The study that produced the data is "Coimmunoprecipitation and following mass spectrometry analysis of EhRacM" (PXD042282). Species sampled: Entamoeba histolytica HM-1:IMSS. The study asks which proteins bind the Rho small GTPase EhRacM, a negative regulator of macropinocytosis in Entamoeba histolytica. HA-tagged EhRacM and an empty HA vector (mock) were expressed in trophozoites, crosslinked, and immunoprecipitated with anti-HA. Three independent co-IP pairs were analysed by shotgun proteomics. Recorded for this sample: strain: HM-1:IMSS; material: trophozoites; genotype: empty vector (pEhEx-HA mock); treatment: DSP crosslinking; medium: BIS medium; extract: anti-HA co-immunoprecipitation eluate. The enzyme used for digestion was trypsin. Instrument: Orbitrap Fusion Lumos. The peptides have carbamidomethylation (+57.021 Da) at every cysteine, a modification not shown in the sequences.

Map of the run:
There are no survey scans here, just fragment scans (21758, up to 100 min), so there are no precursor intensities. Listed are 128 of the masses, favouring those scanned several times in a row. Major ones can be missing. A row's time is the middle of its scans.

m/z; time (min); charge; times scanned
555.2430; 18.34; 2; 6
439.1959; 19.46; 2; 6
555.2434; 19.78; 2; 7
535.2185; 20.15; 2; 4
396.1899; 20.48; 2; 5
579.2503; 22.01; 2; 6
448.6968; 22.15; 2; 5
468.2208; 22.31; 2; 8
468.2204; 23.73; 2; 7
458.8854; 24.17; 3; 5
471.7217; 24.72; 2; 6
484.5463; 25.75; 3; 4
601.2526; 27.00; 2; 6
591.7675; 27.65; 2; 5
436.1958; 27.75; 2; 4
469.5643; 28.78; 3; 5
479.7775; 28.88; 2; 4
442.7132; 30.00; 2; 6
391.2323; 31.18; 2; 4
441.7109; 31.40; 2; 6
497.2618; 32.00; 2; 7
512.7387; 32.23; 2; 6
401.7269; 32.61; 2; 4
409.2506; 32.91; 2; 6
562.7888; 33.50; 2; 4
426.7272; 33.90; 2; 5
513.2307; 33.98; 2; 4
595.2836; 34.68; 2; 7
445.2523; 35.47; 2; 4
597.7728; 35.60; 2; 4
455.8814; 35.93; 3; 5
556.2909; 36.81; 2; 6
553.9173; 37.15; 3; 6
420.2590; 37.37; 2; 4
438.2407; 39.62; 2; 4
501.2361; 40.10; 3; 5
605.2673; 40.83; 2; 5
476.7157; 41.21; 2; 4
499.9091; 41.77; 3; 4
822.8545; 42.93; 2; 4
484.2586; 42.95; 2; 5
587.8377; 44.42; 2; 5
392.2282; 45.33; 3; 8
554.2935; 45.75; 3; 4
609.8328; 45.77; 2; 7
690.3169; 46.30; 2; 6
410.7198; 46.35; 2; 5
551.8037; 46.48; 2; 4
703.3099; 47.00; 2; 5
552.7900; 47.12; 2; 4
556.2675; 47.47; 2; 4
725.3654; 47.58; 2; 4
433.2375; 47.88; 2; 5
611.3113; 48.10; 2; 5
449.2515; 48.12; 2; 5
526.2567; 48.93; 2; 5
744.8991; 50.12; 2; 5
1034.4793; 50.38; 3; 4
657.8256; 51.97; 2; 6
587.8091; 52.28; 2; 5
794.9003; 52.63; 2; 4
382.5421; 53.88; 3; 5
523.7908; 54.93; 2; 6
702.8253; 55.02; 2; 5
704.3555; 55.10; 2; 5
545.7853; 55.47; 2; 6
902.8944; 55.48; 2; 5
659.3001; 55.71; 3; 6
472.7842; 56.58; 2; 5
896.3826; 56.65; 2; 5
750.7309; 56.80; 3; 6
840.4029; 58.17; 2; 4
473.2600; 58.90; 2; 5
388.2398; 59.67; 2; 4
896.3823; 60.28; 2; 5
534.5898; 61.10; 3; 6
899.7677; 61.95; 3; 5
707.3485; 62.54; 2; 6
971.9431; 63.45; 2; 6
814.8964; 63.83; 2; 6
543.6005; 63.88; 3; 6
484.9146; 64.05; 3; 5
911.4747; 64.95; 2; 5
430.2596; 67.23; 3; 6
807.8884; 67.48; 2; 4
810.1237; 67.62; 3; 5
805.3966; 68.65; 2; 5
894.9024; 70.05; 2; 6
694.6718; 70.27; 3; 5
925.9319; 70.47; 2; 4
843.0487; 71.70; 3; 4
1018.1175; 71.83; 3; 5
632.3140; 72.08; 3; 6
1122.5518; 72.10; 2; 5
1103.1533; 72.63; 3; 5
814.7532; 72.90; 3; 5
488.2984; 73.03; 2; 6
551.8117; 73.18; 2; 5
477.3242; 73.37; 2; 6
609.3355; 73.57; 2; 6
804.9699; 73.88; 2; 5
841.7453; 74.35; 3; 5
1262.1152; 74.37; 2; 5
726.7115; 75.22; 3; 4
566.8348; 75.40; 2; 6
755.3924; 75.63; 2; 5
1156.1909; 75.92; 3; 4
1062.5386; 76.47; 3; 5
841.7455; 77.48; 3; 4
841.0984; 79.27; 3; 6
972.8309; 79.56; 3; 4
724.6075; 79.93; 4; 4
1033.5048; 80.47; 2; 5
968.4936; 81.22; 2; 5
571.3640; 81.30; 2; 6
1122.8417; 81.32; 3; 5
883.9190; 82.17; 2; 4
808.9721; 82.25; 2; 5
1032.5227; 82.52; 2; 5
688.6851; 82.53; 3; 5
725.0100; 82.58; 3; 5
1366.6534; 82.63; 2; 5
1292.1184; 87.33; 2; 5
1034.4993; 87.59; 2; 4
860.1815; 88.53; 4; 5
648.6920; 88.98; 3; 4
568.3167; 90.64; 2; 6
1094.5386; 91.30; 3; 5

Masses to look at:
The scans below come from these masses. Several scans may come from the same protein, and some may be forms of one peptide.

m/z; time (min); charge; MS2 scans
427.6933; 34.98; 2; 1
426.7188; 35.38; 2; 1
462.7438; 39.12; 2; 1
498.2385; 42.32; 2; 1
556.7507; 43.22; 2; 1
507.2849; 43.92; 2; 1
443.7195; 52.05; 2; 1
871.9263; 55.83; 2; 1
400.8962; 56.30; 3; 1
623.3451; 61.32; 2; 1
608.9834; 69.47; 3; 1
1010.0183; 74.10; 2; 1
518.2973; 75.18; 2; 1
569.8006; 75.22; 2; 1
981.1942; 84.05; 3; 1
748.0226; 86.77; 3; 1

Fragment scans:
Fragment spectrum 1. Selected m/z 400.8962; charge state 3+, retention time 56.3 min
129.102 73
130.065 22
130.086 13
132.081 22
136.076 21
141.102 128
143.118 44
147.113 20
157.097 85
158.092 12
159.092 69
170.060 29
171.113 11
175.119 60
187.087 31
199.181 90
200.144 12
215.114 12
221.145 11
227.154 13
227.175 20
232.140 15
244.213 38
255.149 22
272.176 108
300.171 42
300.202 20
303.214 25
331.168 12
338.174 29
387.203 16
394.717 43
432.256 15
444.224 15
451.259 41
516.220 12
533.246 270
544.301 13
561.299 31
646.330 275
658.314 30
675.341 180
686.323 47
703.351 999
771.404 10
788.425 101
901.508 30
What each peak is:
y5 675.341
a2 272.176
y6 788.425
immonium W 159.092
y1 175.119
y6 2+ 394.717
b2 300.171
y7 2+ 451.259
y4 561.299
y5-NH3 658.314
y7 901.508
y5 2+ 338.174
y2 303.214
y3 432.256
y8 2+ 544.301
y1-NH3 158.092
y6-NH3 771.404
Proposed peptide: LWLINEEKR (very high)
From: ATP-binding cassette protein, putative (EHI_047760, B1N459)

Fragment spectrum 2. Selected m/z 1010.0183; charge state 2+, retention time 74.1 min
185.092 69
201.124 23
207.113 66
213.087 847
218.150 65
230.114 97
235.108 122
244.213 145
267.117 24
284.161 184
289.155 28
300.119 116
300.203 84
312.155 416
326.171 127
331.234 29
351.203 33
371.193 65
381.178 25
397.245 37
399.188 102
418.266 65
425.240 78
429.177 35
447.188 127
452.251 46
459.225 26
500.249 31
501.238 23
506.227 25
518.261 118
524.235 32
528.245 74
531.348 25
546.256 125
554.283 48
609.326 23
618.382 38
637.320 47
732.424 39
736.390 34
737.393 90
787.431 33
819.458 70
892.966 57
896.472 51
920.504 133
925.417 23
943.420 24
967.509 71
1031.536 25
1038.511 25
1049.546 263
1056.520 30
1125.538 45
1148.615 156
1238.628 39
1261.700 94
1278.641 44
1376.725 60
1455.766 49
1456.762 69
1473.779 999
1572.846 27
What each peak is:
y14 1473.779
internal PD 213.087
internal PDV 312.155
y10 1049.546
y11 1148.615
y9 920.504
b4 447.188
internal PDL 326.171
b5 546.256
b2 235.108
a5 518.261
internal SPD 300.119
internal SPDV 399.188
y12 1261.700
y14 2+ 737.393
internal VPDL 425.240
b5-H2O 528.245
y8 819.458
internal SP 185.092
y14-NH3 1456.762
a2 207.113
y4 418.266
y2 218.150
y13 1376.725
y17 2+ 892.966
y14-H2O 1455.766
internal PDLVE 554.283
internal PDVPDL 637.320
y7 732.424
y6 618.382
b4-H2O 429.177
internal PDVPD 524.235
y3 331.234
y15 1572.846
y5 531.348
y10-H2O 1031.536
y2-NH3 201.124
Proposed peptide: FSPDVPDLVETSNSLSIAK (very high)
From: Aminoacyl-histidine dipeptidase, putative (EHI_127280, C4LX00)

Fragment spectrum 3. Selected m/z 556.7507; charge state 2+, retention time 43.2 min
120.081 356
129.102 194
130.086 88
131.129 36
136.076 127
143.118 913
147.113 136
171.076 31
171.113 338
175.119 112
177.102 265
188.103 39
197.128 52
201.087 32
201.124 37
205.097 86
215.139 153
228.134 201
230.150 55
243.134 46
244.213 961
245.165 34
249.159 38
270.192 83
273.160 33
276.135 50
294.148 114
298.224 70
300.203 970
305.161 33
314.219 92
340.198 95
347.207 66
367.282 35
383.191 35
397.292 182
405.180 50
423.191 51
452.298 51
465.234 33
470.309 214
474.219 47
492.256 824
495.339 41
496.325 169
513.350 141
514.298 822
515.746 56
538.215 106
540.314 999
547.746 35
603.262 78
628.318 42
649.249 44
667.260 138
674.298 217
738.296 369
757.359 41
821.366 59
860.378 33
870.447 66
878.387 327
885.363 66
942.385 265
What each peak is:
a2 143.118
y6 738.296
immonium F 120.081
b2 171.113
y8-CH4SO 878.387
y8 942.385
y6-CH4SO 674.298
b3 228.134
y1-H2O 129.102
y5 667.260
y1 147.113
y2 294.148
y4 538.215
y1-NH3 130.086
y5-CH4SO 603.262
y7 885.363
y7-CH4SO 821.366
y2-CH4SO 230.150
y3 423.191
y2-H2O 276.135
y3-H2O 405.180
y4-CH4SO 474.219
y5-H2O 649.249
precursor-H2O 2+ 547.746
Proposed peptide: GLGFAEDEM[Oxidation]K (very high)
From: ATP-binding cassette protein, putative (EHI_047760, B1N459)

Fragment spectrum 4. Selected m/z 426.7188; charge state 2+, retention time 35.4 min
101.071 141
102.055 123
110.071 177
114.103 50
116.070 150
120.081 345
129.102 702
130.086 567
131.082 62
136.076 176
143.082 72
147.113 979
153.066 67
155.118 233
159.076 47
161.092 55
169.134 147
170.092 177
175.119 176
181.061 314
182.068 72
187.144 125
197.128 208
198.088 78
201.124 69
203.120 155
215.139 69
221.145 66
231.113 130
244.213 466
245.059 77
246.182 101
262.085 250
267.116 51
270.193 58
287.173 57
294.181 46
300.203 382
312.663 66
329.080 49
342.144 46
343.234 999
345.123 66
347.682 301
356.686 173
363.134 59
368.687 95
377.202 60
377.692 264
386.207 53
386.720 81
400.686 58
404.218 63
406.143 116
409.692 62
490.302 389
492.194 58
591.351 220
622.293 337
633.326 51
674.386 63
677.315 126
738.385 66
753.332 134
What each peak is:
y3 343.234
y1 147.113
y1-H2O 129.102
y1-NH3 130.086
y4 490.302
immonium F 120.081
b2 262.085
y5 591.351
y2 246.182
b2-CH4SO 198.088
b2-NH3 245.059
b3-H2O 345.123
y6 738.385
y6-CH4SO 674.386
b3 363.134
b4-H2O 492.194
y5-H2O 2+ 287.173
Proposed peptide: NM[Oxidation]TFPVK (very high)
From: Aminoacyl-histidine dipeptidase, putative (EHI_127280, C4LX00)

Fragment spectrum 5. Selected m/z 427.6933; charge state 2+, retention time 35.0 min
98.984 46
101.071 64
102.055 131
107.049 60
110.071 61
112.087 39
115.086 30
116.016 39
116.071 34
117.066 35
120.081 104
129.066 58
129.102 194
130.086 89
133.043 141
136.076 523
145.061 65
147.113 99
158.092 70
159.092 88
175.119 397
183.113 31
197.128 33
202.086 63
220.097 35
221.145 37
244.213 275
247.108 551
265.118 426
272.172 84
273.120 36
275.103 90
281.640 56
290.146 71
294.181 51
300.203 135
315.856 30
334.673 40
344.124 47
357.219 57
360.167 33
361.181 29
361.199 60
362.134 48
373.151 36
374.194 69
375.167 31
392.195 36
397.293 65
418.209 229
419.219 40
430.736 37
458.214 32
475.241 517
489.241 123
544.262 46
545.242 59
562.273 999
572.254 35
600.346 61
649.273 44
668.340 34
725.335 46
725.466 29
What each peak is:
y5 562.273
immonium Y 136.076
y4 475.241
a2 265.118
y1 175.119
a1 102.055
b2-H2O 275.103
immonium W 159.092
y1-NH3 158.092
internal SG 145.061
y2 361.199
y5-NH3 545.242
y5 2+ 281.640
b3-H2O 362.134
y5-H2O 544.262
y6 725.335
immonium R-NH3 112.087
internal SG-CO 117.066
y4-NH3 458.214
Proposed peptide: EYSGGWR (very high)
From: ATP-binding cassette protein, putative (EHI_047760, B1N459)

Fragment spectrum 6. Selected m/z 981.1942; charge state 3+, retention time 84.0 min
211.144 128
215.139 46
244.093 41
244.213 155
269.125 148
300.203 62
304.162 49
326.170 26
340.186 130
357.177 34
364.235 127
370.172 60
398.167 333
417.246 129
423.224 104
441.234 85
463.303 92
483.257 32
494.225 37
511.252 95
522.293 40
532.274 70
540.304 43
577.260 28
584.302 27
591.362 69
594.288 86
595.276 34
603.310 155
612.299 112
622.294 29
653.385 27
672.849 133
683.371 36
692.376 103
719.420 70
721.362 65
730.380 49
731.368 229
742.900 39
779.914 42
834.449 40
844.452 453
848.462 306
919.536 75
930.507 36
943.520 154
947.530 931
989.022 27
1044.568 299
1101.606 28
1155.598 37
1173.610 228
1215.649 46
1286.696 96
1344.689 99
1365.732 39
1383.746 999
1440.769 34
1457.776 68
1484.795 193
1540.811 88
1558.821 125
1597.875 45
What each peak is:
y12 1383.746
b8 947.530
y7 844.452
internal PGNE 398.167
b7 848.462
y6 731.368
y10 1173.610
y13 1484.795
y5 603.310
y8 943.520
internal PGN 269.125
b12 2+ 672.849
internal PLE 340.186
y3 417.246
internal PL 211.144
b3 364.235
b14 1558.821
internal PGNELT 612.299
y12 2+ 692.376
b12 1344.689
y11 1286.696
internal PGNEL 511.252
b4 463.303
b14-H2O 1540.811
internal ELTP 441.234
a8 919.536
b6 719.420
y4 532.274
b5 591.362
b13 1457.776
y2 304.162
b11 1215.649
internal LT 215.139
y14 1597.875
internal PLETV 540.304
b14 2+ 779.914
internal NE 244.093
y12-H2O 1365.732
y13 2+ 742.900
y10-H2O 1155.598
b8-NH3 930.507
y12-H2O 2+ 683.371
internal QEV 357.177
b10 1101.606
y18-H2O 2+ 989.022
internal PLETVL 653.385
internal EVP 326.170
Proposed peptide: ILHVQQEVPGNELTPLETVLQADIER (very high)
From: ATP-binding cassette protein, putative (EHI_047760, B1N459)

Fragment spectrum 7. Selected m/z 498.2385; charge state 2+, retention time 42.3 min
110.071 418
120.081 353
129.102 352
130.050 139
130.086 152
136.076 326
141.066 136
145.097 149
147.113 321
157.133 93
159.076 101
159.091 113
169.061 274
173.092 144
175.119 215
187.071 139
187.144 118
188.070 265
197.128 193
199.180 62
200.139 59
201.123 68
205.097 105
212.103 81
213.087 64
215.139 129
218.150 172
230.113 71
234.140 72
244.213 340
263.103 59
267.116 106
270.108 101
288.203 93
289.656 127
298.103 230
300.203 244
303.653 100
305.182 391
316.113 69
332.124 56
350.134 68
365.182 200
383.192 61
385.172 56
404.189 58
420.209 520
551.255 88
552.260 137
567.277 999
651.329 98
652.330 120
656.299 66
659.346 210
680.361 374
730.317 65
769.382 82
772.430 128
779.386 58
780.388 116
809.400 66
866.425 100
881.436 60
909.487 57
What each peak is:
y5 567.277
y4 420.209
y3 305.182
y6 680.361
immonium F 120.081
y1-H2O 129.102
y1 147.113
b2-H2O 169.061
b3-H2O 298.103
y2 218.150
y1-NH3 130.086
b2 187.071
a2 159.076
y8 866.425
b3 316.113
y2-NH3 201.123
internal FDS 350.134
y7 809.400
internal FD 263.103
y2-H2O 200.139
internal FDS-H2O 332.124
Proposed peptide: EGELFDSAK (very high)
From: Aminoacyl-histidine dipeptidase, putative (EHI_127280, C4LX00)

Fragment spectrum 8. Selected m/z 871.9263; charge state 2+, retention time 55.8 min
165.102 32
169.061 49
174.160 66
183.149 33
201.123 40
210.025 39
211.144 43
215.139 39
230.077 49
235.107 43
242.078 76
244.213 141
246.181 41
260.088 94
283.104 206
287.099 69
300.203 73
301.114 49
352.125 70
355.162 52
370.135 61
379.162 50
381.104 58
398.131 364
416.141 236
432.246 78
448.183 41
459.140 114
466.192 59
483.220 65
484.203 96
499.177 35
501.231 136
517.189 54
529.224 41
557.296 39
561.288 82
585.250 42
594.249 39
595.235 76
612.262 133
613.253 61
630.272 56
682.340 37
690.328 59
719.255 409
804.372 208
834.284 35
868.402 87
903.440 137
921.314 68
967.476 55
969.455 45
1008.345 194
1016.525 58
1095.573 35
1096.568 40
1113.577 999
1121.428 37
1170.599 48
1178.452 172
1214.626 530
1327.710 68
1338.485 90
What each peak is:
y10 1113.577
y11 1214.626
b4-H2O 398.131
b4 416.141
y7 804.372
b3-H2O 283.104
y8 903.440
a5 501.231
b6-H2O 612.262
y5 561.288
y4 432.246
internal GND 287.099
y12 1327.710
y6 690.328
y9 1016.525
b6 630.272
b3 301.114
b2-H2O 169.061
internal ND 230.077
internal PL 211.144
b5 529.224
y2 246.181
y10-H2O isotope 1096.568
y10 2+ 557.296
internal IT 215.139
internal PLVNEE 682.340
y10-H2O 1095.573
internal PL-CO 183.149
Proposed peptide: EGNDITPLVNEEGEVK (very high)
From: ATP-binding cassette protein, putative (EHI_047760, B1N459)

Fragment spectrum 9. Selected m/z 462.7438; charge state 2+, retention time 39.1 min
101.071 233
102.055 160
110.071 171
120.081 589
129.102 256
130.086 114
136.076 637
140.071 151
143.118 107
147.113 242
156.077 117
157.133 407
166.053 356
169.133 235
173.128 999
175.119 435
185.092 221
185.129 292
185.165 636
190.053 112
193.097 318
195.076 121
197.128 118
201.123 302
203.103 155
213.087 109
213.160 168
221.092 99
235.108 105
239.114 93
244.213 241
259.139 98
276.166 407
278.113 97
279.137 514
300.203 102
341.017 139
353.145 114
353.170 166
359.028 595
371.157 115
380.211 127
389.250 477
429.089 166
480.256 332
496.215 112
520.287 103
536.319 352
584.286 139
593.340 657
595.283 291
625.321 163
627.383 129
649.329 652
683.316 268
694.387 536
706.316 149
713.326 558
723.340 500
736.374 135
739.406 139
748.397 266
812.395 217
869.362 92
What each peak is:
y5 593.340
immonium F 120.081
y6 694.387
y3 389.250
y1 175.119
y2 276.166
y4 536.319
a1 102.055
a2 203.103
b4-H2O 371.157
b2-H2O 213.087
y2-NH3 259.139
Proposed peptide: ETTGFITR (very high)
From: ATP-binding cassette protein, putative (EHI_047760, B1N459)

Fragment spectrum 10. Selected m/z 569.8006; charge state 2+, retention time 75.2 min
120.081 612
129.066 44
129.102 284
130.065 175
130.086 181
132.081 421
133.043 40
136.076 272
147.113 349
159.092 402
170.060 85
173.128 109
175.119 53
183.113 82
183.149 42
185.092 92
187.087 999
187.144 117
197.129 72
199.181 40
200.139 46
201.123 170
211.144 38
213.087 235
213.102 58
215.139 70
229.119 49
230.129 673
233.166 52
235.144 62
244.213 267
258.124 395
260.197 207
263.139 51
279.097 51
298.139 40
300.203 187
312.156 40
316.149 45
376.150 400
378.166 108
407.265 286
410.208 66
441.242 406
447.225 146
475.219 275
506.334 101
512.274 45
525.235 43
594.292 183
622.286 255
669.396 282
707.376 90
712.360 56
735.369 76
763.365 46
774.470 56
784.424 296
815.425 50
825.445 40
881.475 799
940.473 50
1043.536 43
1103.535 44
What each peak is:
y7 881.475
a2 230.129
immonium F 120.081
y7 2+ 441.242
immonium W 159.092
internal PDY 376.150
b2 258.124
y1 147.113
y6 784.424
y3 407.265
y1-H2O 129.102
y5 669.396
internal PDYV 475.219
immonium Y 136.076
internal PDYVF 622.286
internal PD 213.087
y2 260.197
y1-NH3 130.086
internal DYV 378.166
y4 506.334
internal PD-CO 185.092
internal PDYVFL 735.369
internal YVF 410.208
internal YV-CO 235.144
internal YV 263.139
internal DY 279.097
internal DYVF 525.235
Proposed peptide: AWPDYVFLK (very high)
From: ATP-binding cassette protein, putative (EHI_047760, B1N459)

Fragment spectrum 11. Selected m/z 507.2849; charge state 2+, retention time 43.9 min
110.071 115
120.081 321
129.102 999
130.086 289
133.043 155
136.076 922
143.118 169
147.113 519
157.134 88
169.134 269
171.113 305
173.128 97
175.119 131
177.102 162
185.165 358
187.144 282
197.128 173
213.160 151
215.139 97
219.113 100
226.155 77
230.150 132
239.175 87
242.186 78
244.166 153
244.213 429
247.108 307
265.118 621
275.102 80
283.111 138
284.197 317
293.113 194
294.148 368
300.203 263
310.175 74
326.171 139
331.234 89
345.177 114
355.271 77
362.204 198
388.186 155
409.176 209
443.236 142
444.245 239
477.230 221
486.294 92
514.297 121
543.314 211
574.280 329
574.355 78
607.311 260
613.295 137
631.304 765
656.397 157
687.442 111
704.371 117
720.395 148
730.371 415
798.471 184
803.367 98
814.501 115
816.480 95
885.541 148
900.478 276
What each peak is:
y1-H2O 129.102
y7 631.304
y1 147.113
y8 730.371
y6 574.280
b3 284.197
b2 171.113
y1-NH3 130.086
y10 900.478
y5 477.230
y4 362.204
a2 143.118
y7-H2O 613.295
y4-NH3 345.177
Proposed peptide: IGLVGPN[Deamidated]GTGK (very high)
From: ATP-binding cassette protein, putative (EHI_047760, B1N459)

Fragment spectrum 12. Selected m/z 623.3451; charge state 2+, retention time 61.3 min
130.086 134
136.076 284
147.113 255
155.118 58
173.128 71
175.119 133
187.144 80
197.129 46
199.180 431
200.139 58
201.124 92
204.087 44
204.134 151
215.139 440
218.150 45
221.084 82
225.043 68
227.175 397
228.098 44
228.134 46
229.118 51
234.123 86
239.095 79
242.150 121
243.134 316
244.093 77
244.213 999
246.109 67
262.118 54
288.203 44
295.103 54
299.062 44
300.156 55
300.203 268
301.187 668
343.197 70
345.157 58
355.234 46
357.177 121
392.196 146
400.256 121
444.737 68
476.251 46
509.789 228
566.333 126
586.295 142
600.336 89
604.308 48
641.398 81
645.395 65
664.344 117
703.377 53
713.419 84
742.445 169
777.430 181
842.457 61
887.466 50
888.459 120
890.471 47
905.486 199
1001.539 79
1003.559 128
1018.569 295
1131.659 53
What each peak is:
y3 301.187
a2 215.139
b2 243.134
y1 147.113
y7 742.445
y2 204.134
y1-NH3 130.086
y9 1003.559
b3 357.177
y4 400.256
y6 641.398
internal TLQ 343.197
internal NFTL 476.251
Proposed peptide: IENFTLQVPGK (very high)
From: ATP-binding cassette protein, putative (EHI_047760, B1N459)

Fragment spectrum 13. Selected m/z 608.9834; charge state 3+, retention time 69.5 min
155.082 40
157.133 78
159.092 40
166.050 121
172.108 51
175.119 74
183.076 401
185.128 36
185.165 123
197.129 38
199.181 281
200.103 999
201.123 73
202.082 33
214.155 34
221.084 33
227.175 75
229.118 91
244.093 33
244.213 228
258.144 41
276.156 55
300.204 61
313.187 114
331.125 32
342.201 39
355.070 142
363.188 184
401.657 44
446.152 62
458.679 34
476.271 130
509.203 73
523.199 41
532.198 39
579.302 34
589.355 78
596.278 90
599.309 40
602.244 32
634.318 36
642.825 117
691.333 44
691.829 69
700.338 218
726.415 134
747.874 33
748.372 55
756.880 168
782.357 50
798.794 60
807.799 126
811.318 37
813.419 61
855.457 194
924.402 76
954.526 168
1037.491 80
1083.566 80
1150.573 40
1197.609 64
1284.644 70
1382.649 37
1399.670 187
What each peak is:
b2 200.103
b2-NH3 183.076
internal II-CO 199.181
y12 2+ 700.338
y7 855.457
y12 1399.670
y3 363.188
y13 2+ 756.880
y8 954.526
y6 726.415
y4 476.271
y11 2+ 642.825
b3 313.187
internal ID 229.118
y9 1083.566
y5 589.355
internal II 227.175
internal LS 201.123
y11 1284.644
y12-NH3 2+ 691.829
y10 1197.609
internal DSNE 446.152
y14 2+ 813.419
y2 276.156
y13-NH3 2+ 748.372
a2 172.108
y12-H2O 2+ 691.333
y2-H2O 258.144
y10 2+ 599.309
internal IID 342.201
y12-NH3 1382.649
y13-H2O 2+ 747.874
internal NE 244.093
internal SN 202.082
internal SNE 331.125
Proposed peptide: AQIIDSNEVEHILSEK (very high)
From: non-specific serine/threonine protein kinase (EHI_053040, C4M3C2)

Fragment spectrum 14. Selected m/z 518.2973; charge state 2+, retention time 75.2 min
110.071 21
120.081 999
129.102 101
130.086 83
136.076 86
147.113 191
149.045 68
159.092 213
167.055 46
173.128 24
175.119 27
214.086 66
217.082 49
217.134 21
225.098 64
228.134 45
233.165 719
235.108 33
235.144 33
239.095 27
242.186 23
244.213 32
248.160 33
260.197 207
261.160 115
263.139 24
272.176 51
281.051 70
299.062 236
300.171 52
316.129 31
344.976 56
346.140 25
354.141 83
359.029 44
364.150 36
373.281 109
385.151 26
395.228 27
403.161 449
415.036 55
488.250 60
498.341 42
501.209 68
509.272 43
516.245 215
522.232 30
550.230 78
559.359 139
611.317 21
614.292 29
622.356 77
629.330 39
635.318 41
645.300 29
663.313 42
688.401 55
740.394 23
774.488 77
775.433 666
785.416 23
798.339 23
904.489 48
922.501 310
What each peak is:
immonium F 120.081
a2 233.165
y6 775.433
internal SEW 403.161
y7 922.501
internal SEWI 516.245
immonium W 159.092
y2 260.197
y1 147.113
y4 559.359
b2 261.160
y3 373.281
y1-H2O 129.102
y1-NH3 130.086
internal FSEW 550.230
y5 688.401
internal WI 300.171
internal WI-CO 272.176
internal SE 217.082
y7-H2O 904.489
b5 663.313
a5 635.318
internal FSE 364.150
internal FS 235.108
internal EW 316.129
b5-H2O 645.300
internal SEW-H2O 385.151
internal FSE-H2O 346.140
y2-H2O 242.186
Proposed peptide: LFSEWILK (very high)
From: Aminoacyl-histidine dipeptidase, putative (EHI_127280, C4LX00)

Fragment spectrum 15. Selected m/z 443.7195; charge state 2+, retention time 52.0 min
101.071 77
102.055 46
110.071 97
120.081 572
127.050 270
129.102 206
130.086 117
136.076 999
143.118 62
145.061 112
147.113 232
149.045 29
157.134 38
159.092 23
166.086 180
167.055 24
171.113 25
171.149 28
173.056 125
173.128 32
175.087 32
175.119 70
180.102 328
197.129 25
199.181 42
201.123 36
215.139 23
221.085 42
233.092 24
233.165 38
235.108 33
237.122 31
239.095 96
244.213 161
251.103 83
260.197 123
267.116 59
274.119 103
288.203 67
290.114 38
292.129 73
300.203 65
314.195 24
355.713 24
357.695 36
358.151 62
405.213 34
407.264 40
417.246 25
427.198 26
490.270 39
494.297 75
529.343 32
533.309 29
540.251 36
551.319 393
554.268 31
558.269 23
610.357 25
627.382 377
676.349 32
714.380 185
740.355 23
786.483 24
What each peak is:
immonium Y 136.076
immonium F 120.081
y5 551.319
y1 147.113
y1-H2O 129.102
y6 714.380
b2 173.056
y2 260.197
y1-NH3 130.086
a2 145.061
internal GSF-H2O 274.119
y4 494.297
internal GSF 292.129
y3 407.264
y6 2+ 357.695
internal GSFL 405.213
internal SF 235.108
y5-H2O 533.309
Proposed peptide: GDYGSFLK (very high)
From: ATP-binding cassette protein, putative (EHI_047760, B1N459)

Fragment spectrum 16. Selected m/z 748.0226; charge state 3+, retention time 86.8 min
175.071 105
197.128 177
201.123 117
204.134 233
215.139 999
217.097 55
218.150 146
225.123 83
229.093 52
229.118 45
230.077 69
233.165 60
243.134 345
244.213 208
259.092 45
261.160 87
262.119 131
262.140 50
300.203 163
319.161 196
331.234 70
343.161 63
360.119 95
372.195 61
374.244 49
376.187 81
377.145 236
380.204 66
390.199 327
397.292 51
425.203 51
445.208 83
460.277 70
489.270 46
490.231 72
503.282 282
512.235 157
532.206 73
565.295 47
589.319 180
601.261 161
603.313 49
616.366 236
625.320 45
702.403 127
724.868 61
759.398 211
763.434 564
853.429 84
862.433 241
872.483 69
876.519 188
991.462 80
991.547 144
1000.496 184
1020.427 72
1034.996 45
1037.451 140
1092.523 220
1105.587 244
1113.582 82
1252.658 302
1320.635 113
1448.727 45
What each peak is:
y7 862.433
y9 1092.523
y5 589.319
y2 218.150
b9 1037.451
y6 702.403
y2-NH3 201.123
y11 1320.635
b2 175.071
b9-NH3 1020.427
y3 331.234
y4 460.277
y12 2+ 724.868
y10 2+ 603.313
y12 1448.727
Proposed peptide: SSNNDYLKDITECIEEIAK (very high)
From: Aminoacyl-histidine dipeptidase, putative (EHI_127280, C4LX00)
Likely also present: EIFNDIFLLADGK/2 at m/z 747.90, with y2 204.134, b2 243.134, y3 319.161, y4 390.199, y5 503.282, y6 616.366, y7 763.434, y8 876.519, y9 991.547, b9 1105.587, y11 1252.658

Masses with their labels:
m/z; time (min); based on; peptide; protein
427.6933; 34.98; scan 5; EYSGGWR; ATP-binding cassette protein, putative (B1N459)
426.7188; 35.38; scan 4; NM[Oxidation]TFPVK; Aminoacyl-histidine dipeptidase, putative (C4LX00)
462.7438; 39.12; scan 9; ETTGFITR; ATP-binding cassette protein, putative (B1N459)
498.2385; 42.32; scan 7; EGELFDSAK; Aminoacyl-histidine dipeptidase, putative (C4LX00)
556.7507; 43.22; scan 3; GLGFAEDEM[Oxidation]K; ATP-binding cassette protein, putative (B1N459)
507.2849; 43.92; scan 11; IGLVGPN[Deamidated]GTGK; ATP-binding cassette protein, putative (B1N459)
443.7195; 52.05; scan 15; GDYGSFLK; ATP-binding cassette protein, putative (B1N459)
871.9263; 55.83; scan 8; EGNDITPLVNEEGEVK; ATP-binding cassette protein, putative (B1N459)
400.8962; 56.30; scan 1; LWLINEEKR; ATP-binding cassette protein, putative (B1N459)
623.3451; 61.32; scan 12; IENFTLQVPGK; ATP-binding cassette protein, putative (B1N459)
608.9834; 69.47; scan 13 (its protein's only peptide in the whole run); AQIIDSNEVEHILSEK; non-specific serine/threonine protein kinase (C4M3C2) (rests on one peptide)
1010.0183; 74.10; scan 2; FSPDVPDLVETSNSLSIAK; Aminoacyl-histidine dipeptidase, putative (C4LX00)
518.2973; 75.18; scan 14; LFSEWILK; Aminoacyl-histidine dipeptidase, putative (C4LX00)
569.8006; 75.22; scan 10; AWPDYVFLK; ATP-binding cassette protein, putative (B1N459)
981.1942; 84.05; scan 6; ILHVQQEVPGNELTPLETVLQADIER; ATP-binding cassette protein, putative (B1N459)
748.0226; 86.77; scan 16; SSNNDYLKDITECIEEIAK; Aminoacyl-histidine dipeptidase, putative (C4LX00)

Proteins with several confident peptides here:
- Scans 1, 3, 5, 6, 8, 9, 10, 11, 12 and 15: 10 peptides of ATP-binding cassette protein, putative (EHI_047760, B1N459). These scans cover residues 30-45, 67-75, 92-102, 153-187, 241-250, 256-262, 336-343, 440-450 and 463-470 of its 630 residues.
- Scans 2, 4, 7, 14 and 16: 5 peptides of Aminoacyl-histidine dipeptidase, putative (EHI_127280, C4LX00). These scans cover residues 48-55, 175-183, 207-213, 353-371 and 385-403 of its 505 residues.